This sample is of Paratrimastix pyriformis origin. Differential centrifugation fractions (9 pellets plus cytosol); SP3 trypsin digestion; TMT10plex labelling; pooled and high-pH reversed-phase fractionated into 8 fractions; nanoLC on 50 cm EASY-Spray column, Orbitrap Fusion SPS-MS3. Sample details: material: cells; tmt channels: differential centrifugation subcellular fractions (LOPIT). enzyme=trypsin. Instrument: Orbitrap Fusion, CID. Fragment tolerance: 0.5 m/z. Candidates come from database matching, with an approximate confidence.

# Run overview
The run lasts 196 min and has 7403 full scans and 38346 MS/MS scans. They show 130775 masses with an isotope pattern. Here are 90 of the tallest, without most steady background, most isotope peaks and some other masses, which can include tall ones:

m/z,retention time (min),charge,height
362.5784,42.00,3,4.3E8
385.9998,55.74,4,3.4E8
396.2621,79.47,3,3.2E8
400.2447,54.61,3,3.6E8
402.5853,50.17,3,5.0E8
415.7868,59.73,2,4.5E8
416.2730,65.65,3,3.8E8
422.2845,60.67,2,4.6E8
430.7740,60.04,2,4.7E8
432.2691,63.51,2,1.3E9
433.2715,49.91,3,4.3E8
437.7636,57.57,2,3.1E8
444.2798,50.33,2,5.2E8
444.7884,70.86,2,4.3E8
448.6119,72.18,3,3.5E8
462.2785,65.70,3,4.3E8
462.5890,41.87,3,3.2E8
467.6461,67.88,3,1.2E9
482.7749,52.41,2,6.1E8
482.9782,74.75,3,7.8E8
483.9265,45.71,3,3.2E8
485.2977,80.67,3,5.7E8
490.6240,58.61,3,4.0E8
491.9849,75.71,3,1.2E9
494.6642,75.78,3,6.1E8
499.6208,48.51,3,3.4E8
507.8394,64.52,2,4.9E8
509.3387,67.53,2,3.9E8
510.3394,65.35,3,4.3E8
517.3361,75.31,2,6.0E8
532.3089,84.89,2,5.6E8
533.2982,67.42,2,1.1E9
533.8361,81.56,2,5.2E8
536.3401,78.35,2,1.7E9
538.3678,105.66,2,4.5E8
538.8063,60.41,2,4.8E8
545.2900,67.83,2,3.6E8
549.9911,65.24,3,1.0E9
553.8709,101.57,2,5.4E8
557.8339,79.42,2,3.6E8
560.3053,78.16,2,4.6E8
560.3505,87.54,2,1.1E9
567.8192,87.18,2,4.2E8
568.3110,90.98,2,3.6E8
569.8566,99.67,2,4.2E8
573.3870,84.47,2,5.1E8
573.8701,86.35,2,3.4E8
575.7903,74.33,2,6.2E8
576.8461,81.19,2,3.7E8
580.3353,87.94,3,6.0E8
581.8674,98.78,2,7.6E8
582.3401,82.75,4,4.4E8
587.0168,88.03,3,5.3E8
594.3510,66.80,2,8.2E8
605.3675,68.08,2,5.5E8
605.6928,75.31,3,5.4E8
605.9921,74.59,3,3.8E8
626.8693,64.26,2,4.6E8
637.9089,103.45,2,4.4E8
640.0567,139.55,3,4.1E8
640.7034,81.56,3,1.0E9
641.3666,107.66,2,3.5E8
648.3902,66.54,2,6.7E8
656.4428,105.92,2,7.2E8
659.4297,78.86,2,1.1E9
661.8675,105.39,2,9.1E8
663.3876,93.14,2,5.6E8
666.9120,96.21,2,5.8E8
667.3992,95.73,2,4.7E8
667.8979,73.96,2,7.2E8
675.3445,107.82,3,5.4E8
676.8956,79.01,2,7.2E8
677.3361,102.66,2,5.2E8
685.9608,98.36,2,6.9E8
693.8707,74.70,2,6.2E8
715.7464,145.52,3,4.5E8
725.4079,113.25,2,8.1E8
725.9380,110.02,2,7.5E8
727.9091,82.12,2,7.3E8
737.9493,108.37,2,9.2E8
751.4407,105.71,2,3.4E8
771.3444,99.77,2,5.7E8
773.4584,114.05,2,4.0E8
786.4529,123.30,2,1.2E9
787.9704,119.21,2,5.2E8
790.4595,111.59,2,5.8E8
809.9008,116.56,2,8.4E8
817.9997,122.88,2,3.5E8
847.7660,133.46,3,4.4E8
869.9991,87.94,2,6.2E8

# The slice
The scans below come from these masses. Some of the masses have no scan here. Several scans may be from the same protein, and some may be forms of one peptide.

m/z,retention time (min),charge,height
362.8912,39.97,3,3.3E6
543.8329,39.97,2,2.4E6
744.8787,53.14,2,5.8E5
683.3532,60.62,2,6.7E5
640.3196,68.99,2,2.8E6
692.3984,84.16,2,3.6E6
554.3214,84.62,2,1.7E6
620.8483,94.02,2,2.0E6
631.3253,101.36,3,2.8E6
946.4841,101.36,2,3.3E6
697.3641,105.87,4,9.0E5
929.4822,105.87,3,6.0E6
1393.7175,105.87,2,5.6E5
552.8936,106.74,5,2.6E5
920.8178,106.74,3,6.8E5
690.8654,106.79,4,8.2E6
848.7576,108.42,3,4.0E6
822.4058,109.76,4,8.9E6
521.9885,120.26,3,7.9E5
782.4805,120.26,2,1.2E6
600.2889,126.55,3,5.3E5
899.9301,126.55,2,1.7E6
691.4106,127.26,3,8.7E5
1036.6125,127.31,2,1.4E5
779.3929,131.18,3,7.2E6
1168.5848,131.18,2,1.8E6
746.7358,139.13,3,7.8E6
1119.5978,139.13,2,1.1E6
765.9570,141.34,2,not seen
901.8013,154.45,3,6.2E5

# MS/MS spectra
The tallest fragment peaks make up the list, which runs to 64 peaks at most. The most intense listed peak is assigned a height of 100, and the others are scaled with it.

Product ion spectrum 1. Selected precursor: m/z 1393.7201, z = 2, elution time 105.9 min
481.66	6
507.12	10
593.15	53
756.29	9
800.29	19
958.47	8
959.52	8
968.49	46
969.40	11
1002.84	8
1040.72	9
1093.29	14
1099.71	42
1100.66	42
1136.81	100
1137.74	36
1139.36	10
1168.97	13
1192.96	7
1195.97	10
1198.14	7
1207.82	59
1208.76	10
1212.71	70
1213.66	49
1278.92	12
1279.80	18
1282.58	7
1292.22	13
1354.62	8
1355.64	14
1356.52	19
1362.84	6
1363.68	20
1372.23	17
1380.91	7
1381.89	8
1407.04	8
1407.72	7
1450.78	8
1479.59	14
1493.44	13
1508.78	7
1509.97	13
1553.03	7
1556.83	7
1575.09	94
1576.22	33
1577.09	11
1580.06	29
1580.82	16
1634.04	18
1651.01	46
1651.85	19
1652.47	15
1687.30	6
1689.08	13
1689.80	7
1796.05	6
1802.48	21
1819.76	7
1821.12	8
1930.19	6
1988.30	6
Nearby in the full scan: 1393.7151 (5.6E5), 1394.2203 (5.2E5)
Interpretation: (tmt)-TFDYTQNLPAQAAPAPAPTATSAPR
Conf.: probable
Source protein: Heterogeneous nuclear ribonucleoprotein L (PAPYR_4141, A0ABQ8UKL2)
Assignments:
481.66	6	?
507.12	10	?
593.15	53	?
756.29	9	b4
800.29	19	y8
958.47	8	?
959.52	8	?
968.49	46	y10
969.40	11	y10 isotope
1002.84	8	?
1040.72	9	?
1093.29	14	?
1099.71	42	b7
1100.66	42	?
1136.81	100	y12
1137.74	36	y12 isotope
1139.36	10	?
1168.97	13	?
1192.96	7	?
1195.97	10	?
1198.14	7	?
1207.82	59	y13
1208.76	10	y13 isotope
1212.71	70	b8
1213.66	49	b8 isotope
1278.92	12	y14
1279.80	18	?
1282.58	7	?
1292.22	13	?
1354.62	8	?
1355.64	14	?
1356.52	19	?
1362.84	6	b10-H2O
1363.68	20	b10-NH3
1372.23	17	?
1380.91	7	b10
1381.89	8	?
1407.04	8	y15
1407.72	7	?
1450.78	8	?
1479.59	14	?
1493.44	13	?
1508.78	7	b11
1509.97	13	?
1553.03	7	?
1556.83	7	y17-H2O
1575.09	94	y17
1576.22	33	y17 isotope
1577.09	11	?
1580.06	29	b12
1580.82	16	?
1634.04	18	b13-NH3
1651.01	46	b13
1651.85	19	b13 isotope
1652.47	15	?
1687.30	6	?
1689.08	13	?
1689.80	7	?
1796.05	6	?
1802.48	21	?
1819.76	7	?
1821.12	8	?
1930.19	6	y20
1988.30	6	?

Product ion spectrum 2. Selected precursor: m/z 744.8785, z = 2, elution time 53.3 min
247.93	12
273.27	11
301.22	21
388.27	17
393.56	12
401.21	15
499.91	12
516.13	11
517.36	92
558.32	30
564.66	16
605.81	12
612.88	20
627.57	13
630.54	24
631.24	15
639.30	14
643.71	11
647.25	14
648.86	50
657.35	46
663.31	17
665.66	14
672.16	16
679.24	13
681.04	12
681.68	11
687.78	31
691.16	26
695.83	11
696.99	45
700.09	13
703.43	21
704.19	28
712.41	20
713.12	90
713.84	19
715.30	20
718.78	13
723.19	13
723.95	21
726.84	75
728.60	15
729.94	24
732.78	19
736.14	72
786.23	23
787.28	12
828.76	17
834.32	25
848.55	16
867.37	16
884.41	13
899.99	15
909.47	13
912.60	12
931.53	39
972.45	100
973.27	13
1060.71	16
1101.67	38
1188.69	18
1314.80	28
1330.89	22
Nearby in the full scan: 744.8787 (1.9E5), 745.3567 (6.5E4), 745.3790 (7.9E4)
Interpretation: (tmt)-AQEVEADEAAAR
Conf.: secure
Source protein: Multidrug resistance-associated protein (PAPYR_4685, A0ABQ8ULP3)
Assignments:
247.93	12	?
273.27	11	a1
301.22	21	b1
388.27	17	y4
393.56	12	?
401.21	15	a2
499.91	12	?
516.13	11	?
517.36	92	y5
558.32	30	b3
564.66	16	?
605.81	12	?
612.88	20	?
627.57	13	?
630.54	24	?
631.24	15	?
639.30	14	b4-H2O
643.71	11	?
647.25	14	?
648.86	50	?
657.35	46	b4
663.31	17	?
665.66	14	?
672.16	16	?
679.24	13	?
681.04	12	?
681.68	11	?
687.78	31	?
691.16	26	?
695.83	11	?
696.99	45	?
700.09	13	?
703.43	21	y7
704.19	28	?
712.41	20	?
713.12	90	?
713.84	19	?
715.30	20	?
718.78	13	?
723.19	13	?
723.95	21	?
726.84	75	?
728.60	15	?
729.94	24	?
732.78	19	?
736.14	72	prec-H2O²⁺
786.23	23	b5
787.28	12	b5 isotope
828.76	17	?
834.32	25	?
848.55	16	?
867.37	16	?
884.41	13	?
899.99	15	?
909.47	13	?
912.60	12	?
931.53	39	y9
972.45	100	b7
973.27	13	b7 isotope
1060.71	16	y10
1101.67	38	b8
1188.69	18	y11
1314.80	28	b11
1330.89	22	?

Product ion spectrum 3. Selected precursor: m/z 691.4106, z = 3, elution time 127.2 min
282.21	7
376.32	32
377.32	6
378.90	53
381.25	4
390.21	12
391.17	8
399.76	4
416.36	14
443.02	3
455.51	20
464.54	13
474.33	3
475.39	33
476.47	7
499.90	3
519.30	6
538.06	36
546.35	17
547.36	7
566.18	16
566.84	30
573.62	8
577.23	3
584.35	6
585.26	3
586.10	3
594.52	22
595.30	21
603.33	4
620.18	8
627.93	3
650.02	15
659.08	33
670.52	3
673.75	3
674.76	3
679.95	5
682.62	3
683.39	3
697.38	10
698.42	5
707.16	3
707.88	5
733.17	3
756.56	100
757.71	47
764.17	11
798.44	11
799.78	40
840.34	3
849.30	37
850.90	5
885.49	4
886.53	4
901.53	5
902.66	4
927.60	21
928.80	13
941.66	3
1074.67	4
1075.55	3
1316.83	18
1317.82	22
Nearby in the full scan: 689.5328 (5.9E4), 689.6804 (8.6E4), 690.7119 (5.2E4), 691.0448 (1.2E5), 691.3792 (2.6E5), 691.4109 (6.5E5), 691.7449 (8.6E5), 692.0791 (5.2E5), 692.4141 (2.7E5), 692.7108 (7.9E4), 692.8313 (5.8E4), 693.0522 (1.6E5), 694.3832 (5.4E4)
Interpretation: (tmt)-SVPALTEFGGQPLAVK(tmt)
Conf.: secure
Source protein: TBC1 domain family member 24 (PAPYR_4055, A0ABQ8UQJ2)
Assignments:
282.21	7	?
376.32	32	y1
377.32	6	y1 isotope
378.90	53	y5²⁺
381.25	4	?
390.21	12	?
391.17	8	?
399.76	4	?
416.36	14	b2
443.02	3	y6²⁺
455.51	20	?
464.54	13	b7²⁺
474.33	3	?
475.39	33	y2
476.47	7	y2 isotope
499.90	3	y8²⁺
519.30	6	?
538.06	36	b8²⁺
546.35	17	y3
547.36	7	y3 isotope
566.18	16	b9²⁺
566.84	30	?
573.62	8	y9²⁺
577.23	3	?
584.35	6	b4
585.26	3	?
586.10	3	?
594.52	22	?
595.30	21	?
603.33	4	?
620.18	8	?
627.93	3	?
650.02	15	b11-H2O²⁺
659.08	33	b11²⁺
670.52	3	?
673.75	3	?
674.76	3	?
679.95	5	?
682.62	3	?
683.39	3	?
697.38	10	b5
698.42	5	?
707.16	3	?
707.88	5	?
733.17	3	?
756.56	100	y5
757.71	47	y5 isotope
764.17	11	b13²⁺
798.44	11	b6
799.78	40	b14²⁺
840.34	3	?
849.30	37	b15²⁺
850.90	5	?
885.49	4	?
886.53	4	?
901.53	5	?
902.66	4	?
927.60	21	b7
928.80	13	?
941.66	3	y7
1074.67	4	b8
1075.55	3	b8 isotope
1316.83	18	b11
1317.82	22	?

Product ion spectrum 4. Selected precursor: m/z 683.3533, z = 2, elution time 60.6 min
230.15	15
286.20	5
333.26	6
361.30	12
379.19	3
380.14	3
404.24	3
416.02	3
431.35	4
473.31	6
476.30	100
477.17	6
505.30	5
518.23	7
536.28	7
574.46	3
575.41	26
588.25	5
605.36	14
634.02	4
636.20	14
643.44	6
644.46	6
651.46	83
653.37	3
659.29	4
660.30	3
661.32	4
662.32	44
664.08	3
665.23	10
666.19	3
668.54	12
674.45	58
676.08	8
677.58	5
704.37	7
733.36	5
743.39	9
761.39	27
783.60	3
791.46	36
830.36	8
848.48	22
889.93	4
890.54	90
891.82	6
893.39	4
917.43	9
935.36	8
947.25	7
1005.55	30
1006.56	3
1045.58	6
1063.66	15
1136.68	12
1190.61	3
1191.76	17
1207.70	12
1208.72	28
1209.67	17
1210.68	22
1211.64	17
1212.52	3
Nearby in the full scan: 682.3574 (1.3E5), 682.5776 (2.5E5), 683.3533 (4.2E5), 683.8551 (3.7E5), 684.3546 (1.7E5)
Interpretation: (tmt)-MDVSVSSQQR
Conf.: secure
Source protein: Centrosomal protein of 44 kDa (PAPYR_4706, A0ABQ8UJJ3)
Assignments:
230.15	15	?
286.20	5	y2-NH3
333.26	6	a1
361.30	12	b1
379.19	3	?
380.14	3	?
404.24	3	?
416.02	3	?
431.35	4	y3
473.31	6	?
476.30	100	b2
477.17	6	b2 isotope
505.30	5	?
518.23	7	y4
536.28	7	?
574.46	3	?
575.41	26	b3
588.25	5	y5-NH3
605.36	14	y5
634.02	4	?
636.20	14	?
643.44	6	?
644.46	6	b4-H2O
651.46	83	?
653.37	3	?
659.29	4	?
660.30	3	?
661.32	4	?
662.32	44	b4
664.08	3	?
665.23	10	?
666.19	3	?
668.54	12	?
674.45	58	prec-H2O²⁺
676.08	8	?
677.58	5	?
704.37	7	y6
733.36	5	?
743.39	9	b5-H2O
761.39	27	b5
783.60	3	?
791.46	36	y7
830.36	8	?
848.48	22	b6
889.93	4	?
890.54	90	y8
891.82	6	?
893.39	4	?
917.43	9	b7-H2O
935.36	8	?
947.25	7	?
1005.55	30	y9
1006.56	3	y9 isotope
1045.58	6	b8-H2O
1063.66	15	b8
1136.68	12	?
1190.61	3	?
1191.76	17	b9
1207.70	12	?
1208.72	28	?
1209.67	17	?
1210.68	22	?
1211.64	17	?
1212.52	3	?

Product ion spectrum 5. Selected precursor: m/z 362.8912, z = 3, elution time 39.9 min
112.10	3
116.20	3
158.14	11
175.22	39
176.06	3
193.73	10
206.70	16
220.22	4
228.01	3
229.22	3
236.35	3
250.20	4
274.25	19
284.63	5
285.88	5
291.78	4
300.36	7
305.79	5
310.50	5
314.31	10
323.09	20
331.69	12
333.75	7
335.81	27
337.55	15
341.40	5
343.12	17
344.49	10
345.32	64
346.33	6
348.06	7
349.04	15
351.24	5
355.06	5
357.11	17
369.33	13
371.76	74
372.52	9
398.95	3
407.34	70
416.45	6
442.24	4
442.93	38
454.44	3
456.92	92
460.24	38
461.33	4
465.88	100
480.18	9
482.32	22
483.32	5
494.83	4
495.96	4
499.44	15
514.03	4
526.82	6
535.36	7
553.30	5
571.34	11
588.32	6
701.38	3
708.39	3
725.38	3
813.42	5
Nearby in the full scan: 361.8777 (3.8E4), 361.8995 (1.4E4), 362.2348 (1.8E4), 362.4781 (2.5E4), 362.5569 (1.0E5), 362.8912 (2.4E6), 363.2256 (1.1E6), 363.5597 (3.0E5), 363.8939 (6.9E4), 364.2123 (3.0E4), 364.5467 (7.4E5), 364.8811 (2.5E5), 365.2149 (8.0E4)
Interpretation: (tmt)-RLQDAVR
Conf.: secure
Source protein: Actin-related protein 3 (PAPYR_697, A0ABQ8UU89)
Assignments:
112.10	3	?
116.20	3	?
158.14	11	y1-NH3
175.22	39	y1
176.06	3	?
193.73	10	b1²⁺
206.70	16	?
220.22	4	?
228.01	3	?
229.22	3	?
236.35	3	?
250.20	4	b2²⁺
274.25	19	y2
284.63	5	?
285.88	5	?
291.78	4	?
300.36	7	?
305.79	5	?
310.50	5	?
314.31	10	b3²⁺
323.09	20	?
331.69	12	?
333.75	7	?
335.81	27	?
337.55	15	?
341.40	5	?
343.12	17	?
344.49	10	?
345.32	64	y3
346.33	6	?
348.06	7	?
349.04	15	?
351.24	5	y6²⁺
355.06	5	?
357.11	17	prec-H2O³⁺
369.33	13	?
371.76	74	b4²⁺
372.52	9	?
398.95	3	?
407.34	70	b5²⁺
416.45	6	?
442.24	4	?
442.93	38	?
454.44	3	?
456.92	92	b6²⁺
460.24	38	y4
461.33	4	y4 isotope
465.88	100	?
480.18	9	?
482.32	22	b2-NH3
483.32	5	b2-NH3 isotope
494.83	4	?
495.96	4	?
499.44	15	b2
514.03	4	?
526.82	6	?
535.36	7	?
553.30	5	?
571.34	11	y5-NH3
588.32	6	y5
701.38	3	y6
708.39	3	?
725.38	3	?
813.42	5	?

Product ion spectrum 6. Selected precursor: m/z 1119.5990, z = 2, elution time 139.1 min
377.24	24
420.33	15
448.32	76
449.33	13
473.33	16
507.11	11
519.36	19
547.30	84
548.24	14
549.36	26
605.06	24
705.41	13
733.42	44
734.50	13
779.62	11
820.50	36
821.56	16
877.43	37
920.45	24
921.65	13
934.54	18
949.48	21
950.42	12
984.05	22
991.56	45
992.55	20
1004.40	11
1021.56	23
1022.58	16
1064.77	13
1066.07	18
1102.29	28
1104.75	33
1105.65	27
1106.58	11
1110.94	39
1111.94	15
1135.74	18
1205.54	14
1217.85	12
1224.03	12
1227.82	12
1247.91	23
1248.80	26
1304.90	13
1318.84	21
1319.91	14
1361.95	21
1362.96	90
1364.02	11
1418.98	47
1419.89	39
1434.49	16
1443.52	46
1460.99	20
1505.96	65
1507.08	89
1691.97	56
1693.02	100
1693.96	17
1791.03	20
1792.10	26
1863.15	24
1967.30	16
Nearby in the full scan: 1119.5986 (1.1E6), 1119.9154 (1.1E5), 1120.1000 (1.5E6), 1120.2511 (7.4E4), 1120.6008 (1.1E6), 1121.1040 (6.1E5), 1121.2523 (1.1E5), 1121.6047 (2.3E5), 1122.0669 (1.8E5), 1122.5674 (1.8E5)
Interpretation: (tmt)-FAVWSGGSILANQEQFVR
Conf.: secure
Source protein: Actin-related protein 3 (PAPYR_697, A0ABQ8UU89)
Assignments:
377.24	24	b1
420.33	15	a2
448.32	76	b2
449.33	13	b2 isotope
473.33	16	?
507.11	11	?
519.36	19	a3
547.30	84	b3
548.24	14	b3 isotope
549.36	26	y4
605.06	24	?
705.41	13	a4
733.42	44	b4
734.50	13	b4 isotope
779.62	11	?
820.50	36	b5
821.56	16	b5 isotope
877.43	37	b6
920.45	24	y7
921.65	13	?
934.54	18	b7
949.48	21	?
950.42	12	?
984.05	22	?
991.56	45	y8
992.55	20	y8 isotope
1004.40	11	?
1021.56	23	b8
1022.58	16	b8 isotope
1064.77	13	?
1066.07	18	?
1102.29	28	?
1104.75	33	y9
1105.65	27	y9 isotope
1106.58	11	?
1110.94	39	prec-H2O²⁺
1111.94	15	?
1135.74	18	?
1205.54	14	?
1217.85	12	y10
1224.03	12	?
1227.82	12	?
1247.91	23	b10
1248.80	26	?
1304.90	13	y11
1318.84	21	b11
1319.91	14	b11 isotope
1361.95	21	y12
1362.96	90	?
1364.02	11	?
1418.98	47	y13
1419.89	39	y13 isotope
1434.49	16	?
1443.52	46	?
1460.99	20	?
1505.96	65	y14
1507.08	89	?
1691.97	56	y15
1693.02	100	?
1693.96	17	?
1791.03	20	y16
1792.10	26	y16 isotope
1863.15	24	?
1967.30	16	?

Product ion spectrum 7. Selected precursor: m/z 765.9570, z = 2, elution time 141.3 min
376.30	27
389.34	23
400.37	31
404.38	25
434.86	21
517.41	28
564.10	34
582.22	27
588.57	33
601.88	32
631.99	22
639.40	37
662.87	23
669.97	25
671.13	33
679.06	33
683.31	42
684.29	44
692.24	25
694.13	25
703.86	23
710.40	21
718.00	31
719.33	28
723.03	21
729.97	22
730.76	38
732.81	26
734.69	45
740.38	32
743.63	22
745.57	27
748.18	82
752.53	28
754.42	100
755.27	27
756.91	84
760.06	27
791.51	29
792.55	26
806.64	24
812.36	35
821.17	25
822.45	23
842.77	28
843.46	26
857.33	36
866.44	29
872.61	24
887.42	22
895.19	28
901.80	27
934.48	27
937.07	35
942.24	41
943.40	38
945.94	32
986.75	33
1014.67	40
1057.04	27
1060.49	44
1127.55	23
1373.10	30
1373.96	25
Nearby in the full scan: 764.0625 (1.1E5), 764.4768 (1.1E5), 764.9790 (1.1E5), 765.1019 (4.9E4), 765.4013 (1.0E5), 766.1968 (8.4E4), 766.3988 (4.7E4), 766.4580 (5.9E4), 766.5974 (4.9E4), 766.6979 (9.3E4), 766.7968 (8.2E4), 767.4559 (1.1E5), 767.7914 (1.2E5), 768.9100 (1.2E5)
Interpretation: (tmt)-SSLAAALIGEITR
Conf.: secure
Source protein: Multidrug resistance-associated protein (PAPYR_4685, A0ABQ8ULP3)
Assignments:
376.30	27	a2
389.34	23	y3
400.37	31	?
404.38	25	b2
434.86	21	?
517.41	28	b3
564.10	34	?
582.22	27	?
588.57	33	b4
601.88	32	?
631.99	22	?
639.40	37	?
662.87	23	?
669.97	25	?
671.13	33	?
679.06	33	?
683.31	42	?
684.29	44	?
692.24	25	?
694.13	25	?
703.86	23	?
710.40	21	?
718.00	31	?
719.33	28	?
723.03	21	?
729.97	22	?
730.76	38	?
732.81	26	?
734.69	45	?
740.38	32	?
743.63	22	?
745.57	27	?
748.18	82	?
752.53	28	?
754.42	100	?
755.27	27	?
756.91	84	prec-H2O²⁺
760.06	27	?
791.51	29	?
792.55	26	?
806.64	24	?
812.36	35	?
821.17	25	?
822.45	23	?
842.77	28	?
843.46	26	b7
857.33	36	?
866.44	29	?
872.61	24	y8
887.42	22	?
895.19	28	?
901.80	27	?
934.48	27	?
937.07	35	?
942.24	41	?
943.40	38	?
945.94	32	?
986.75	33	?
1014.67	40	y10
1057.04	27	?
1060.49	44	?
1127.55	23	y11
1373.10	30	?
1373.96	25	?

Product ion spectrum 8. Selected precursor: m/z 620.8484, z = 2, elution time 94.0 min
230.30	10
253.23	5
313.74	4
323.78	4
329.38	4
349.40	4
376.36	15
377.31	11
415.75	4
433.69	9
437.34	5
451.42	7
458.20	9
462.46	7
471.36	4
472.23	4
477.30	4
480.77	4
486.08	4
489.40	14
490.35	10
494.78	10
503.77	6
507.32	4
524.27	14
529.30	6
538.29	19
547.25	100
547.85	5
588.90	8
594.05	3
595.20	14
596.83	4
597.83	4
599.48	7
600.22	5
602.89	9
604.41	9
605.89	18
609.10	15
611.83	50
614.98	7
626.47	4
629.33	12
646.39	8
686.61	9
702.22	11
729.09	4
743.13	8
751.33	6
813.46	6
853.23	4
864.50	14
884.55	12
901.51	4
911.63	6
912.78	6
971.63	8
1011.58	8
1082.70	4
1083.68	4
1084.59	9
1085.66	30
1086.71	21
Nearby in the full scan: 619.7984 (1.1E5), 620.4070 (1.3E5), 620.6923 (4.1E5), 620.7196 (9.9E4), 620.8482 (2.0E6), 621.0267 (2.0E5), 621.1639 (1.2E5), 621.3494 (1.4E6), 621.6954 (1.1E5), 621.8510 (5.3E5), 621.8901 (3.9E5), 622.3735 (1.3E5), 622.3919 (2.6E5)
Interpretation: (tmt)-FLRPSASSF
Conf.: secure
Source protein: Heterogeneous nuclear ribonucleoprotein L (PAPYR_4141, A0ABQ8UKL2)
Assignments:
230.30	10	?
253.23	5	y2
313.74	4	?
323.78	4	?
329.38	4	?
349.40	4	a1
376.36	15	y7²⁺
377.31	11	?
415.75	4	?
433.69	9	?
437.34	5	?
451.42	7	?
458.20	9	?
462.46	7	a2
471.36	4	?
472.23	4	?
477.30	4	?
480.77	4	?
486.08	4	?
489.40	14	?
490.35	10	?
494.78	10	b7²⁺
503.77	6	?
507.32	4	?
524.27	14	?
529.30	6	?
538.29	19	?
547.25	100	?
547.85	5	?
588.90	8	?
594.05	3	?
595.20	14	y6
596.83	4	?
597.83	4	?
599.48	7	?
600.22	5	?
602.89	9	?
604.41	9	?
605.89	18	?
609.10	15	?
611.83	50	prec-H2O²⁺
614.98	7	?
626.47	4	?
629.33	12	b3-NH3
646.39	8	b3
686.61	9	?
702.22	11	?
729.09	4	?
743.13	8	?
751.33	6	y7
813.46	6	b5-NH3
853.23	4	?
864.50	14	y8
884.55	12	b6-NH3
901.51	4	b6
911.63	6	?
912.78	6	?
971.63	8	b7-NH3
1011.58	8	?
1082.70	4	?
1083.68	4	?
1084.59	9	?
1085.66	30	?
1086.71	21	?

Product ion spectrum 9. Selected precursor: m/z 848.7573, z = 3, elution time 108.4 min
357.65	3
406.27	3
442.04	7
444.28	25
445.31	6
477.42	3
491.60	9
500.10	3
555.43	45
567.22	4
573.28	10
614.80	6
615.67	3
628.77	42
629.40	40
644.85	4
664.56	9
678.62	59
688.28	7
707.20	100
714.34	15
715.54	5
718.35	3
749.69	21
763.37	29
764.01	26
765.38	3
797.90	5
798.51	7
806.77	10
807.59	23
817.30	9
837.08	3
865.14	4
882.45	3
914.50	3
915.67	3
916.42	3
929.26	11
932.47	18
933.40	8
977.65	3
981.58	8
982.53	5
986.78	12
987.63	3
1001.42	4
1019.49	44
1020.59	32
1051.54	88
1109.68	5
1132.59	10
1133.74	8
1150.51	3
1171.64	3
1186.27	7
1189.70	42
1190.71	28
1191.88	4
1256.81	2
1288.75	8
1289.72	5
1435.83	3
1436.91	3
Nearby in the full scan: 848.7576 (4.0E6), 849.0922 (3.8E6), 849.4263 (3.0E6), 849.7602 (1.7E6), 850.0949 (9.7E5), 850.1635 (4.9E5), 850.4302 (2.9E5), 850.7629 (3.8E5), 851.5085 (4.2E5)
Interpretation: (tmt)-AHEFPAVQFVGISDEDEPTAR
Conf.: secure
Source protein: Thiol-disulfide oxidoreductase ResA (PAPYR_6216, A0ABQ8UIR7)
Assignments:
357.65	3	?
406.27	3	b5²⁺
442.04	7	?
444.28	25	y4
445.31	6	y4 isotope
477.42	3	?
491.60	9	b7²⁺
500.10	3	?
555.43	45	b8²⁺
567.22	4	?
573.28	10	y5
614.80	6	?
615.67	3	?
628.77	42	b9²⁺
629.40	40	?
644.85	4	y12²⁺
664.56	9	?
678.62	59	b10²⁺
688.28	7	y6
707.20	100	b11²⁺
714.34	15	b4
715.54	5	b4 isotope
718.35	3	y13²⁺
749.69	21	?
763.37	29	b12²⁺
764.01	26	?
765.38	3	?
797.90	5	?
798.51	7	?
806.77	10	b13²⁺
807.59	23	?
817.30	9	y7
837.08	3	?
865.14	4	?
882.45	3	b6
914.50	3	y8-H2O
915.67	3	?
916.42	3	?
929.26	11	b15²⁺
932.47	18	y8
933.40	8	y8 isotope
977.65	3	b16-H2O²⁺
981.58	8	b7
982.53	5	b7 isotope
986.78	12	b16²⁺
987.63	3	?
1001.42	4	y9-H2O
1019.49	44	y9
1020.59	32	y9 isotope
1051.54	88	?
1109.68	5	b8
1132.59	10	y10
1133.74	8	y10 isotope
1150.51	3	?
1171.64	3	?
1186.27	7	?
1189.70	42	y11
1190.71	28	y11 isotope
1191.88	4	?
1256.81	2	b9
1288.75	8	y12
1289.72	5	y12 isotope
1435.83	3	y13
1436.91	3	y13 isotope

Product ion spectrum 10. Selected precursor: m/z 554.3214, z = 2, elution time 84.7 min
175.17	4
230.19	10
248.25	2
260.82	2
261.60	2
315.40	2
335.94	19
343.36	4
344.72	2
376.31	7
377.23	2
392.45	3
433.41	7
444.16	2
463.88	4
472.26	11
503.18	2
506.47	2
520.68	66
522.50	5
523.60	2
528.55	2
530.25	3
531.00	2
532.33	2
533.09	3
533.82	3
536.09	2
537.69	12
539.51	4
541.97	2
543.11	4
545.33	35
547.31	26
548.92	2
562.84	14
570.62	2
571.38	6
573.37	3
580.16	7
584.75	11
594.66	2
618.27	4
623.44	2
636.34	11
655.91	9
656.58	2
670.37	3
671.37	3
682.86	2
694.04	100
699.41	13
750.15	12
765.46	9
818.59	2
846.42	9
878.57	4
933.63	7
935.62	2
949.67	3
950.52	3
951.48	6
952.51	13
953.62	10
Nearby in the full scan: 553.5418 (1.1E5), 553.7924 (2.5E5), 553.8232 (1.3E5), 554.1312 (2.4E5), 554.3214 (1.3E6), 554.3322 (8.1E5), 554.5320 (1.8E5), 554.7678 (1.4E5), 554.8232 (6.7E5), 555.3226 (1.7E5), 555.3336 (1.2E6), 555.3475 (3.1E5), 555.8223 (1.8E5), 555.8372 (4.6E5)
Interpretation: (tmt)-LEVQFSR
Conf.: probable
Source protein: Heterogeneous nuclear ribonucleoprotein L (PAPYR_4141, A0ABQ8UKL2)
Assignments:
175.17	4	y1
230.19	10	?
248.25	2	?
260.82	2	?
261.60	2	?
315.40	2	a1
335.94	19	?
343.36	4	b1
344.72	2	?
376.31	7	?
377.23	2	?
392.45	3	?
433.41	7	?
444.16	2	?
463.88	4	?
472.26	11	b2
503.18	2	?
506.47	2	?
520.68	66	?
522.50	5	?
523.60	2	?
528.55	2	?
530.25	3	?
531.00	2	?
532.33	2	?
533.09	3	?
533.82	3	?
536.09	2	?
537.69	12	?
539.51	4	?
541.97	2	?
543.11	4	?
545.33	35	prec-H2O²⁺
547.31	26	?
548.92	2	?
562.84	14	?
570.62	2	?
571.38	6	b3
573.37	3	?
580.16	7	?
584.75	11	?
594.66	2	?
618.27	4	y5-H2O
623.44	2	?
636.34	11	y5
655.91	9	?
656.58	2	?
670.37	3	?
671.37	3	?
682.86	2	?
694.04	100	?
699.41	13	b4
750.15	12	?
765.46	9	y6
818.59	2	?
846.42	9	b5
878.57	4	?
933.63	7	b6
935.62	2	?
949.67	3	?
950.52	3	?
951.48	6	?
952.51	13	?
953.62	10	?

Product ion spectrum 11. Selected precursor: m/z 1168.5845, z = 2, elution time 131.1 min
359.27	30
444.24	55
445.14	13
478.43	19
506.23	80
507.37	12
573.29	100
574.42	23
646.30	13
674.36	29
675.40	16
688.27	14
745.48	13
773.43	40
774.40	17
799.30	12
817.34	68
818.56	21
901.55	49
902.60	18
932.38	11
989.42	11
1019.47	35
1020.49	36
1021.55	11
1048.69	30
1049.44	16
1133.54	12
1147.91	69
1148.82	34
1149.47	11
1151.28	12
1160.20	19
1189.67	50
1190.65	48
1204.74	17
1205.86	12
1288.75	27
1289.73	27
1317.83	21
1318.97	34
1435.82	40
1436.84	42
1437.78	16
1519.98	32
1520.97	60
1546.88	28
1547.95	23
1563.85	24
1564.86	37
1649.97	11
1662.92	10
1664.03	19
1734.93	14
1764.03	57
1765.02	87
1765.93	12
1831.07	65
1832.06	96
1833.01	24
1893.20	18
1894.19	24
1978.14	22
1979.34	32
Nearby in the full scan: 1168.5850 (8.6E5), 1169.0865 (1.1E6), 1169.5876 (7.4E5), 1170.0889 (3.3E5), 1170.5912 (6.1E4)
Compared with scan 9, the neutral mass is about 208.10 Da lighter. Recurring here: that scan's y5, y6, y7, y8, y9, y11, y12 and y13. Moved by the same mass: scan 9's b4 to 506.23 (b2 here), b6 to 674.36 (b4 here), b7 to 773.43 (b5 here), b8 to 901.55 (b6 here), b9 to 1048.69 (b7 here).
Interpretation: (tmt)-EFPAVQFVGISDEDEPTAR
Conf.: secure
Source protein: Thiol-disulfide oxidoreductase ResA (PAPYR_6216, A0ABQ8UIR7)
Assignments:
359.27	30	b1
444.24	55	y4
445.14	13	y4 isotope
478.43	19	a2
506.23	80	b2
507.37	12	b2 isotope
573.29	100	y5
574.42	23	y5 isotope
646.30	13	a4
674.36	29	b4
675.40	16	b4 isotope
688.27	14	y6
745.48	13	a5
773.43	40	b5
774.40	17	b5 isotope
799.30	12	y7-H2O
817.34	68	y7
818.56	21	?
901.55	49	b6
902.60	18	b6 isotope
932.38	11	y8
989.42	11	y18²⁺
1019.47	35	y9
1020.49	36	?
1021.55	11	?
1048.69	30	b7
1049.44	16	?
1133.54	12	?
1147.91	69	b8
1148.82	34	b8 isotope
1149.47	11	?
1151.28	12	?
1160.20	19	?
1189.67	50	y11
1190.65	48	?
1204.74	17	b9
1205.86	12	b9 isotope
1288.75	27	y12
1289.73	27	y12 isotope
1317.83	21	b10
1318.97	34	?
1435.82	40	y13
1436.84	42	y13 isotope
1437.78	16	?
1519.98	32	b12
1520.97	60	?
1546.88	28	y14-NH3
1547.95	23	y14-NH3 isotope
1563.85	24	y14
1564.86	37	?
1649.97	11	?
1662.92	10	y15
1664.03	19	?
1734.93	14	?
1764.03	57	b14
1765.02	87	?
1765.93	12	?
1831.07	65	y17
1832.06	96	?
1833.01	24	?
1893.20	18	b15
1894.19	24	b15 isotope
1978.14	22	y18
1979.34	32	?

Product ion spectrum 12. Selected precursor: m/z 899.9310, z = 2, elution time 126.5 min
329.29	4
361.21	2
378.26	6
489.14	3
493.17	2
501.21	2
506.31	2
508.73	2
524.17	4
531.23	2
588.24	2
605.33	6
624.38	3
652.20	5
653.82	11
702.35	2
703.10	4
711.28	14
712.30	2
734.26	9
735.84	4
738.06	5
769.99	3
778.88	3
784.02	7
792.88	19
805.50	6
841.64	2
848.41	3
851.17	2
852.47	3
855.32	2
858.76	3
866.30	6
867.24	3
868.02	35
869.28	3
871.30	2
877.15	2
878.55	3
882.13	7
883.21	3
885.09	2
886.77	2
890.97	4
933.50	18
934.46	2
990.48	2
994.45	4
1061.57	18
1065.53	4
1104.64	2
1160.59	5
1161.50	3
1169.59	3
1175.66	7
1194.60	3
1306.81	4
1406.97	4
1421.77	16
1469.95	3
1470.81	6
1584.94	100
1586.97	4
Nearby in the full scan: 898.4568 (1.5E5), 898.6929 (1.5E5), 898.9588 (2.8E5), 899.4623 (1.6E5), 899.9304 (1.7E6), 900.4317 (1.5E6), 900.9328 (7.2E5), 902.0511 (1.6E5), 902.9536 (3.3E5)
Interpretation: (tmt)-EFVEAQGANMDYPV
Conf.: secure
Source protein: Thiol-disulfide oxidoreductase ResA (PAPYR_6216, A0ABQ8UIR7)
Assignments:
329.29	4	?
361.21	2	?
378.26	6	y3
489.14	3	?
493.17	2	y4
501.21	2	?
506.31	2	b2
508.73	2	?
524.17	4	?
531.23	2	?
588.24	2	?
605.33	6	b3
624.38	3	y5
652.20	5	?
653.82	11	?
702.35	2	?
703.10	4	?
711.28	14	?
712.30	2	?
734.26	9	b4
735.84	4	?
738.06	5	?
769.99	3	?
778.88	3	?
784.02	7	?
792.88	19	?
805.50	6	b5
841.64	2	?
848.41	3	y8-H2O
851.17	2	?
852.47	3	?
855.32	2	?
858.76	3	?
866.30	6	y8
867.24	3	y8 isotope
868.02	35	?
869.28	3	?
871.30	2	?
877.15	2	?
878.55	3	?
882.13	7	?
883.21	3	?
885.09	2	?
886.77	2	?
890.97	4	prec-H2O²⁺
933.50	18	b6
934.46	2	b6 isotope
990.48	2	b7
994.45	4	y9
1061.57	18	b8
1065.53	4	y10
1104.64	2	?
1160.59	5	?
1161.50	3	?
1169.59	3	?
1175.66	7	b9
1194.60	3	y11
1306.81	4	b10
1406.97	4	?
1421.77	16	b11
1469.95	3	?
1470.81	6	?
1584.94	100	b12
1586.97	4	?

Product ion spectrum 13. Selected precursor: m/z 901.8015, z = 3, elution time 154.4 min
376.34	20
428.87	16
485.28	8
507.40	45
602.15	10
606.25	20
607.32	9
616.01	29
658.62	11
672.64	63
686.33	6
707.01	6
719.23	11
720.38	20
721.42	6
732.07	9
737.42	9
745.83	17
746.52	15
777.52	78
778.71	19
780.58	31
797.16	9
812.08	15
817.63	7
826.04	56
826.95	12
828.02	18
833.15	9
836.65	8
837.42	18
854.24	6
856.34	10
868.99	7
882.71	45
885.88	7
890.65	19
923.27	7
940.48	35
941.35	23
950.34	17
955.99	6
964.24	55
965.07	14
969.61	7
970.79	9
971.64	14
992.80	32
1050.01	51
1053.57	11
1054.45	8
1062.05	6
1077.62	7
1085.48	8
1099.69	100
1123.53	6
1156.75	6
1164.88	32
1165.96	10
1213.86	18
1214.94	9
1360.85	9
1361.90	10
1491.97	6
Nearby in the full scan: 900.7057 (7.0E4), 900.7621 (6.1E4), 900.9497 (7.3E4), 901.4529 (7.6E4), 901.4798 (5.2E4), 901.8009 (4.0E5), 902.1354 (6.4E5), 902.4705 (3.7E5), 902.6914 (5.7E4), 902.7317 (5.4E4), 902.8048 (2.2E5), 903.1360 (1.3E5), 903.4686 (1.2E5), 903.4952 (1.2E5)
Interpretation: (tmt)-LTC(cam)DHIFNLFC(cam)LYGNVMK(tmt)
Conf.: secure
Source protein: Heterogeneous nuclear ribonucleoprotein L (PAPYR_4141, A0ABQ8UKL2)
Assignments:
376.34	20	y1
428.87	16	b5²⁺
485.28	8	b6²⁺
507.40	45	y2
602.15	10	?
606.25	20	y3
607.32	9	y3 isotope
616.01	29	b8²⁺
658.62	11	?
672.64	63	b9²⁺
686.33	6	?
707.01	6	?
719.23	11	b4
720.38	20	y4
721.42	6	y4 isotope
732.07	9	?
737.42	9	?
745.83	17	b10²⁺
746.52	15	?
777.52	78	y5
778.71	19	y5 isotope
780.58	31	?
797.16	9	?
812.08	15	?
817.63	7	?
826.04	56	b11²⁺
826.95	12	?
828.02	18	?
833.15	9	?
836.65	8	?
837.42	18	?
854.24	6	?
856.34	10	b5
868.99	7	?
882.71	45	b12²⁺
885.88	7	?
890.65	19	?
923.27	7	?
940.48	35	y6
941.35	23	y6 isotope
950.34	17	?
955.99	6	?
964.24	55	b13²⁺
965.07	14	?
969.61	7	b6
970.79	9	?
971.64	14	?
992.80	32	b14²⁺
1050.01	51	?
1053.57	11	y7
1054.45	8	y7 isotope
1062.05	6	?
1077.62	7	?
1085.48	8	?
1099.69	100	?
1123.53	6	?
1156.75	6	?
1164.88	32	b17²⁺
1165.96	10	?
1213.86	18	y8
1214.94	9	y8 isotope
1360.85	9	y9
1361.90	10	?
1491.97	6	?

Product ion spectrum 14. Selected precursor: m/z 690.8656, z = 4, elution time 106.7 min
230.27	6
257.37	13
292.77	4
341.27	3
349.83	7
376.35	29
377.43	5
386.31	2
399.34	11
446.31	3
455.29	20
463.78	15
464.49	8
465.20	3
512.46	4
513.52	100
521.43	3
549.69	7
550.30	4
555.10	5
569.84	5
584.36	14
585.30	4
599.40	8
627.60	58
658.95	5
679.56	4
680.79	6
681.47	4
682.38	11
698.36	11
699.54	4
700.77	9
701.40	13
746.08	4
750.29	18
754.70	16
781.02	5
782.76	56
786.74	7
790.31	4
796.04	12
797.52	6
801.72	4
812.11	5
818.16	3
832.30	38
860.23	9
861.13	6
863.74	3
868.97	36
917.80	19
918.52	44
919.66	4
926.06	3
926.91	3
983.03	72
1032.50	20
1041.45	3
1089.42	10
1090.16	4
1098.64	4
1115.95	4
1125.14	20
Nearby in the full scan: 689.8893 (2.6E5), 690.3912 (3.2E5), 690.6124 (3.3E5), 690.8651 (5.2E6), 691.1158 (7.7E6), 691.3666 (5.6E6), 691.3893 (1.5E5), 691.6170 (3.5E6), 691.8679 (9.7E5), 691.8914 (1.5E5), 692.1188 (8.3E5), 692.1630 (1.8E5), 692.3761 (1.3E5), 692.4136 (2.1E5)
Interpretation: (tmt)-RQPGLEDLDFYVGDEVNAHK(tmt)
Conf.: secure
Source protein: Actin-related protein 3 (PAPYR_697, A0ABQ8UU89)
Assignments:
230.27	6	?
257.37	13	y2²⁺
292.77	4	y3²⁺
341.27	3	?
349.83	7	y4²⁺
376.35	29	y1
377.43	5	y1 isotope
386.31	2	b1
399.34	11	y5²⁺
446.31	3	?
455.29	20	?
463.78	15	y6²⁺
464.49	8	?
465.20	3	?
512.46	4	?
513.52	100	y2 or b7²⁺
521.43	3	y7²⁺
549.69	7	?
550.30	4	?
555.10	5	?
569.84	5	?
584.36	14	y3
585.30	4	y3 isotope
599.40	8	y9²⁺
627.60	58	b9²⁺
658.95	5	?
679.56	4	?
680.79	6	y10²⁺
681.47	4	?
682.38	11	?
698.36	11	y4
699.54	4	y4 isotope
700.77	9	b10²⁺
701.40	13	?
746.08	4	?
750.29	18	?
754.70	16	y11²⁺
781.02	5	?
782.76	56	b11²⁺
786.74	7	?
790.31	4	?
796.04	12	b19³⁺
797.52	6	y5
801.72	4	?
812.11	5	y12²⁺
818.16	3	?
832.30	38	b12²⁺
860.23	9	?
861.13	6	?
863.74	3	?
868.97	36	?
917.80	19	b14²⁺ or y14-NH3²⁺
918.52	44	?
919.66	4	?
926.06	3	y14²⁺
926.91	3	?
983.03	72	?
1032.50	20	b16²⁺
1041.45	3	y7
1089.42	10	b17²⁺
1090.16	4	?
1098.64	4	y8
1115.95	4	?
1125.14	20	?

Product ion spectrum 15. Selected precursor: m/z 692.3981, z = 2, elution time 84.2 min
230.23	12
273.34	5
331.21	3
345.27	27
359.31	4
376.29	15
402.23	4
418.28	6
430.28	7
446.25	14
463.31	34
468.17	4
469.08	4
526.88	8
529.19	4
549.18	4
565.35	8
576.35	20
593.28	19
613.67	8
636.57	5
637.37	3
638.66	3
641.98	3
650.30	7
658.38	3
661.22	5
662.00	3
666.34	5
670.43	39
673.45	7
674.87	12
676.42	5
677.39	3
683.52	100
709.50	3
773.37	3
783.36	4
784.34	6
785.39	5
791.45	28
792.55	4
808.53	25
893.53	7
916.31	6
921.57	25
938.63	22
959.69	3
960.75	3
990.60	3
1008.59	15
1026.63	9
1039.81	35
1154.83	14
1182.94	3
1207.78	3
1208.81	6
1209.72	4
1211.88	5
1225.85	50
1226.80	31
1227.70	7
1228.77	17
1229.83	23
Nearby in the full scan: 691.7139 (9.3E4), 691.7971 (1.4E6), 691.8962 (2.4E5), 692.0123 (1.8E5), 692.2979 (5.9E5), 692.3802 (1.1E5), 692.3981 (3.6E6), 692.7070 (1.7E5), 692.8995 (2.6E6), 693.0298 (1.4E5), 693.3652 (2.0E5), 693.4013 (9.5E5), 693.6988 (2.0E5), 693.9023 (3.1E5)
Interpretation: (tmt)-DTFTNLSK(tmt)
Conf.: secure
Source protein: Ras-related protein RABC1 (PAPYR_8678, A0ABQ8UFP7)
Assignments:
230.23	12	?
273.34	5	?
331.21	3	?
345.27	27	b1
359.31	4	y1-NH3
376.29	15	y1
402.23	4	?
418.28	6	a2
430.28	7	?
446.25	14	b2
463.31	34	y2
468.17	4	?
469.08	4	?
526.88	8	?
529.19	4	?
549.18	4	?
565.35	8	a3
576.35	20	y3
593.28	19	b3
613.67	8	?
636.57	5	?
637.37	3	?
638.66	3	?
641.98	3	?
650.30	7	?
658.38	3	?
661.22	5	?
662.00	3	?
666.34	5	?
670.43	39	?
673.45	7	y4-NH3
674.87	12	?
676.42	5	b4-H2O
677.39	3	b4-H2O isotope
683.52	100	prec-H2O²⁺
709.50	3	?
773.37	3	?
783.36	4	?
784.34	6	?
785.39	5	?
791.45	28	y5 or b5-NH3
792.55	4	?
808.53	25	b5
893.53	7	a6
916.31	6	?
921.57	25	b6
938.63	22	y6
959.69	3	?
960.75	3	?
990.60	3	b7-H2O
1008.59	15	b7
1026.63	9	?
1039.81	35	y7
1154.83	14	?
1182.94	3	?
1207.78	3	?
1208.81	6	?
1209.72	4	?
1211.88	5	?
1225.85	50	?
1226.80	31	?
1227.70	7	?
1228.77	17	?
1229.83	23	?

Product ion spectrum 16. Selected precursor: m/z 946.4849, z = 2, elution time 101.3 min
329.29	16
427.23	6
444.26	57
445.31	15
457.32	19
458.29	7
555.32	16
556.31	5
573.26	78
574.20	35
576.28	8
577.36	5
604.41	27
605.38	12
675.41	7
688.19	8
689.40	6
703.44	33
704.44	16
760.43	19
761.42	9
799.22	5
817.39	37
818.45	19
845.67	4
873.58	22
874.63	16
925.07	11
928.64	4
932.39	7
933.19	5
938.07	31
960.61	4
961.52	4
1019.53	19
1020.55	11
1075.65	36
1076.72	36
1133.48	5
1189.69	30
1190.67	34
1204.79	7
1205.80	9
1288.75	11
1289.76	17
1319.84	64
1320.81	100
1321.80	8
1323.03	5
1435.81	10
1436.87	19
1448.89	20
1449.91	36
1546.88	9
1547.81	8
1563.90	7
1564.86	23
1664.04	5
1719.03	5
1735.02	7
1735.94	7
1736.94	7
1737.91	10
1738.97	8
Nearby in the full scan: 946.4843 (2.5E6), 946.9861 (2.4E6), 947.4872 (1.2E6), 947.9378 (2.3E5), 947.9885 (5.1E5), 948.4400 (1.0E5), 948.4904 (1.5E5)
Relative to scan 11, this peptide measures about 444.20 Da lighter. Recurring here: that scan's y6, y7, y8, y9, y11, y12, y13 and y14. Shifted by that mass: scan 11's b5 to 329.29 (b1 here), b6 to 457.32 (b2 here), b7 to 604.41 (b3 here), b8 to 703.44 (b4 here), b9 to 760.43 (b5 here).
Interpretation: (tmt)-VQFVGISDEDEPTAR
Conf.: secure
Source protein: Thiol-disulfide oxidoreductase ResA (PAPYR_6216, A0ABQ8UIR7)
Assignments:
329.29	16	b1
427.23	6	y4-NH3
444.26	57	y4
445.31	15	y4 isotope
457.32	19	b2
458.29	7	b2 isotope
555.32	16	y5-H2O
556.31	5	?
573.26	78	y5
574.20	35	y5 isotope
576.28	8	a3
577.36	5	?
604.41	27	b3
605.38	12	b3 isotope
675.41	7	a4
688.19	8	y6
689.40	6	?
703.44	33	b4
704.44	16	b4 isotope
760.43	19	b5
761.42	9	b5 isotope
799.22	5	?
817.39	37	y7
818.45	19	y7 isotope
845.67	4	a6
873.58	22	b6
874.63	16	b6 isotope
925.07	11	?
928.64	4	?
932.39	7	y8
933.19	5	?
938.07	31	?
960.61	4	b7
961.52	4	?
1019.53	19	y9
1020.55	11	y9 isotope
1075.65	36	b8
1076.72	36	?
1133.48	5	?
1189.69	30	y11
1190.67	34	?
1204.79	7	b9
1205.80	9	?
1288.75	11	y12
1289.76	17	?
1319.84	64	b10
1320.81	100	?
1321.80	8	?
1323.03	5	?
1435.81	10	y13
1436.87	19	?
1448.89	20	b11
1449.91	36	?
1546.88	9	?
1547.81	8	?
1563.90	7	y14
1564.86	23	?
1664.04	5	?
1719.03	5	?
1735.02	7	?
1735.94	7	?
1736.94	7	?
1737.91	10	?
1738.97	8	?

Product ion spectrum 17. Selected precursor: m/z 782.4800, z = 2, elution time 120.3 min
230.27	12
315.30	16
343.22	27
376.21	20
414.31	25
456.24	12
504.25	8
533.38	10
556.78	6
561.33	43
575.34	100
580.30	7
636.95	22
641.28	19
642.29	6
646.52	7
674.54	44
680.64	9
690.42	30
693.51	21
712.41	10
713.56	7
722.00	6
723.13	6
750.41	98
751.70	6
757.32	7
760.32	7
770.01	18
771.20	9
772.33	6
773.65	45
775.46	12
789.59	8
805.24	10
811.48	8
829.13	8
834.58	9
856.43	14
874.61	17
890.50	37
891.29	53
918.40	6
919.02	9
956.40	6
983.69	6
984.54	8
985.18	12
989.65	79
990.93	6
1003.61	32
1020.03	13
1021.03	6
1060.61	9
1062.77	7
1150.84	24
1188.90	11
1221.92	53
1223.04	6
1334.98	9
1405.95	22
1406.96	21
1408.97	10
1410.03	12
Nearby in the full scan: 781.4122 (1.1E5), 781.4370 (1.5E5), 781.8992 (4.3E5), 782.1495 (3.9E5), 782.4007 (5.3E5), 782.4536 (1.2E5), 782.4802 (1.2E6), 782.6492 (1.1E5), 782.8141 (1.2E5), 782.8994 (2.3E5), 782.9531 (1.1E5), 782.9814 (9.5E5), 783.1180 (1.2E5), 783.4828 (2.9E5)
Interpretation: (tmt)-IAFLTVDAQK(tmt)
Conf.: secure
Source protein: Protein kinase domain-containing protein (PAPYR_11843, A0ABQ8U8F6)
Assignments:
230.27	12	?
315.30	16	a1
343.22	27	b1
376.21	20	y1
414.31	25	b2
456.24	12	?
504.25	8	y2
533.38	10	a3
556.78	6	?
561.33	43	b3
575.34	100	y3
580.30	7	?
636.95	22	?
641.28	19	?
642.29	6	?
646.52	7	a4
674.54	44	b4
680.64	9	?
690.42	30	y4
693.51	21	?
712.41	10	?
713.56	7	?
722.00	6	?
723.13	6	?
750.41	98	?
751.70	6	?
757.32	7	?
760.32	7	?
770.01	18	?
771.20	9	?
772.33	6	?
773.65	45	prec-H2O²⁺
775.46	12	b5
789.59	8	y5
805.24	10	?
811.48	8	?
829.13	8	?
834.58	9	?
856.43	14	?
874.61	17	b6
890.50	37	y6
891.29	53	?
918.40	6	?
919.02	9	?
956.40	6	?
983.69	6	?
984.54	8	?
985.18	12	?
989.65	79	b7
990.93	6	?
1003.61	32	y7
1020.03	13	?
1021.03	6	?
1060.61	9	b8
1062.77	7	?
1150.84	24	?
1188.90	11	?
1221.92	53	y9
1223.04	6	y9 isotope
1334.98	9	?
1405.95	22	?
1406.96	21	?
1408.97	10	?
1410.03	12	?

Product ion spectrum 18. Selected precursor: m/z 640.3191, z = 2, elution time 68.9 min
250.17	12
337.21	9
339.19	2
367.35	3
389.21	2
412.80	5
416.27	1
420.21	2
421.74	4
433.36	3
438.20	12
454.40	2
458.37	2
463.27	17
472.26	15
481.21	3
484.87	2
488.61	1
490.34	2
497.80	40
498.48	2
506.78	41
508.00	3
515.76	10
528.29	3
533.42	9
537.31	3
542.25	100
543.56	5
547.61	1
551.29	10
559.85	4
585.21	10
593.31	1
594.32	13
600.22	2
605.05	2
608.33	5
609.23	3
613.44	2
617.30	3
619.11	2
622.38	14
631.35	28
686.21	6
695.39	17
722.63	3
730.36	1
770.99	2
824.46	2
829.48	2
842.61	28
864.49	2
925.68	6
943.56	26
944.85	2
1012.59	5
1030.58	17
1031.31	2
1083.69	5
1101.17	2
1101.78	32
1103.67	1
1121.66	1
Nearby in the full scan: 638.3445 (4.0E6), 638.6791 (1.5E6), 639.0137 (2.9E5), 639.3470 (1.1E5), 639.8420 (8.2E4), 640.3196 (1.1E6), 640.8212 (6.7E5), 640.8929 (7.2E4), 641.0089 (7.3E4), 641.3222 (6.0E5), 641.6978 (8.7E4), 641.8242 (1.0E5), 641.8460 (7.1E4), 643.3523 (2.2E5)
Interpretation: (tmt)-HNLTFTSAC(cam)
Conf.: secure
Source protein: Actin-related protein 3 (PAPYR_697, A0ABQ8UU89)
Assignments:
250.17	12	y2
337.21	9	y3
339.19	2	a1
367.35	3	b1
389.21	2	?
412.80	5	?
416.27	1	?
420.21	2	?
421.74	4	?
433.36	3	?
438.20	12	y4
454.40	2	?
458.37	2	?
463.27	17	b2-H2O
472.26	15	b6²⁺
481.21	3	b2
484.87	2	?
488.61	1	?
490.34	2	?
497.80	40	?
498.48	2	?
506.78	41	b7-H2O²⁺
508.00	3	?
515.76	10	b7²⁺
528.29	3	?
533.42	9	?
537.31	3	?
542.25	100	?
543.56	5	?
547.61	1	?
551.29	10	b8²⁺
559.85	4	?
585.21	10	y5
593.31	1	?
594.32	13	b3
600.22	2	?
605.05	2	?
608.33	5	?
609.23	3	?
613.44	2	?
617.30	3	?
619.11	2	?
622.38	14	?
631.35	28	prec-H2O²⁺
686.21	6	y6
695.39	17	b4
722.63	3	?
730.36	1	?
770.99	2	?
824.46	2	b5-H2O
829.48	2	?
842.61	28	b5
864.49	2	?
925.68	6	b6-H2O
943.56	26	b6
944.85	2	?
1012.59	5	b7-H2O
1030.58	17	b7
1031.31	2	?
1083.69	5	b8-H2O
1101.17	2	?
1101.78	32	b8
1103.67	1	?
1121.66	1	?

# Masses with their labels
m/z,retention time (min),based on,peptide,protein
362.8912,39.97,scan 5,(tmt)-RLQDAVR,Actin-related protein 3 (A0ABQ8UU89)
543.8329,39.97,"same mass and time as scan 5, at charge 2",(tmt)-RLQDAVR,Actin-related protein 3 (A0ABQ8UU89)
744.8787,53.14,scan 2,(tmt)-AQEVEADEAAAR,Multidrug resistance-associated protein (A0ABQ8ULP3)
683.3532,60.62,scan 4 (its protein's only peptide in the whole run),(tmt)-MDVSVSSQQR,Centrosomal protein of 44 kDa (A0ABQ8UJJ3) (rests on one peptide)
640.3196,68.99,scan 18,(tmt)-HNLTFTSAC(cam),Actin-related protein 3 (A0ABQ8UU89)
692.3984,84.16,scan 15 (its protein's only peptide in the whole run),(tmt)-DTFTNLSK(tmt),Ras-related protein RABC1 (A0ABQ8UFP7) (rests on one peptide)
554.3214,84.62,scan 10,(tmt)-LEVQFSR,Heterogeneous nuclear ribonucleoprotein L (A0ABQ8UKL2)
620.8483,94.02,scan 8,(tmt)-FLRPSASSF,Heterogeneous nuclear ribonucleoprotein L (A0ABQ8UKL2)
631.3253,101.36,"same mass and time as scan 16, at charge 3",(tmt)-VQFVGISDEDEPTAR,Thiol-disulfide oxidoreductase ResA (A0ABQ8UIR7)
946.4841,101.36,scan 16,(tmt)-VQFVGISDEDEPTAR,Thiol-disulfide oxidoreductase ResA (A0ABQ8UIR7)
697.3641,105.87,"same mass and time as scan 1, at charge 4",(tmt)-TFDYTQNLPAQAAPAPAPTATSAPR,Heterogeneous nuclear ribonucleoprotein L (A0ABQ8UKL2)
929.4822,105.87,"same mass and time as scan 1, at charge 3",(tmt)-TFDYTQNLPAQAAPAPAPTATSAPR,Heterogeneous nuclear ribonucleoprotein L (A0ABQ8UKL2)
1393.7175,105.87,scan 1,(tmt)-TFDYTQNLPAQAAPAPAPTATSAPR,Heterogeneous nuclear ribonucleoprotein L (A0ABQ8UKL2)
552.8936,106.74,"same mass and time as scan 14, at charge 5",(tmt)-RQPGLEDLDFYVGDEVNAHK(tmt),Actin-related protein 3 (A0ABQ8UU89)
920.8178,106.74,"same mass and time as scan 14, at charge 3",(tmt)-RQPGLEDLDFYVGDEVNAHK(tmt),Actin-related protein 3 (A0ABQ8UU89)
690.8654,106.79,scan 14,(tmt)-RQPGLEDLDFYVGDEVNAHK(tmt),Actin-related protein 3 (A0ABQ8UU89)
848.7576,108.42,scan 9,(tmt)-AHEFPAVQFVGISDEDEPTAR,Thiol-disulfide oxidoreductase ResA (A0ABQ8UIR7)
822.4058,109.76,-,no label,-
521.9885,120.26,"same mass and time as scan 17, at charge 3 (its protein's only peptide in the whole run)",(tmt)-IAFLTVDAQK(tmt),Protein kinase domain-containing protein (A0ABQ8U8F6) (rests on one peptide)
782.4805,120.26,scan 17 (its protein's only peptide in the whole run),(tmt)-IAFLTVDAQK(tmt),Protein kinase domain-containing protein (A0ABQ8U8F6) (rests on one peptide)
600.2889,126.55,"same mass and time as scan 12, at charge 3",(tmt)-EFVEAQGANMDYPV,Thiol-disulfide oxidoreductase ResA (A0ABQ8UIR7)
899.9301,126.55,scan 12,(tmt)-EFVEAQGANMDYPV,Thiol-disulfide oxidoreductase ResA (A0ABQ8UIR7)
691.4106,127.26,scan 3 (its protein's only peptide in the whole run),(tmt)-SVPALTEFGGQPLAVK(tmt),TBC1 domain family member 24 (A0ABQ8UQJ2) (rests on one peptide)
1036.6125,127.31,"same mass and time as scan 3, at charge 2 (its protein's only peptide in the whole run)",(tmt)-SVPALTEFGGQPLAVK(tmt),TBC1 domain family member 24 (A0ABQ8UQJ2) (rests on one peptide)
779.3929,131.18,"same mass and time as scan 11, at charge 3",(tmt)-EFPAVQFVGISDEDEPTAR,Thiol-disulfide oxidoreductase ResA (A0ABQ8UIR7)
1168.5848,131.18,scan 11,(tmt)-EFPAVQFVGISDEDEPTAR,Thiol-disulfide oxidoreductase ResA (A0ABQ8UIR7)
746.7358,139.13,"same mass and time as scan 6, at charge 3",(tmt)-FAVWSGGSILANQEQFVR,Actin-related protein 3 (A0ABQ8UU89)
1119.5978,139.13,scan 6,(tmt)-FAVWSGGSILANQEQFVR,Actin-related protein 3 (A0ABQ8UU89)
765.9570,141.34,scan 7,(tmt)-SSLAAALIGEITR,Multidrug resistance-associated protein (A0ABQ8ULP3)
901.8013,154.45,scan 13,(tmt)-LTC(cam)DHIFNLFC(cam)LYGNVMK(tmt),Heterogeneous nuclear ribonucleoprotein L (A0ABQ8UKL2)

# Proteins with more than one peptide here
- Scans 1, 8, 10 and 13: 4 peptides of Heterogeneous nuclear ribonucleoprotein L (PAPYR_4141, A0ABQ8UKL2). These scans cover residues 209-233, 330-347, 385-391 and 416-424 of its 530 residues.
- Scans 2 and 7: 2 peptides of Multidrug resistance-associated protein (PAPYR_4685, A0ABQ8ULP3). These scans cover residues 684-695 and 726-738 of its 1648 residues.
- Scans 5, 6, 14 and 18: 4 peptides of Actin-related protein 3 (PAPYR_697, A0ABQ8UU89). These scans cover residues 47-66, 332-338, 371-388 and 406-414 of its 414 residues.
- Scans 9, 11, 12 and 16: 4 peptides of Thiol-disulfide oxidoreductase ResA (PAPYR_6216, A0ABQ8UIR7). These scans cover residues 171-205 of its 877 residues.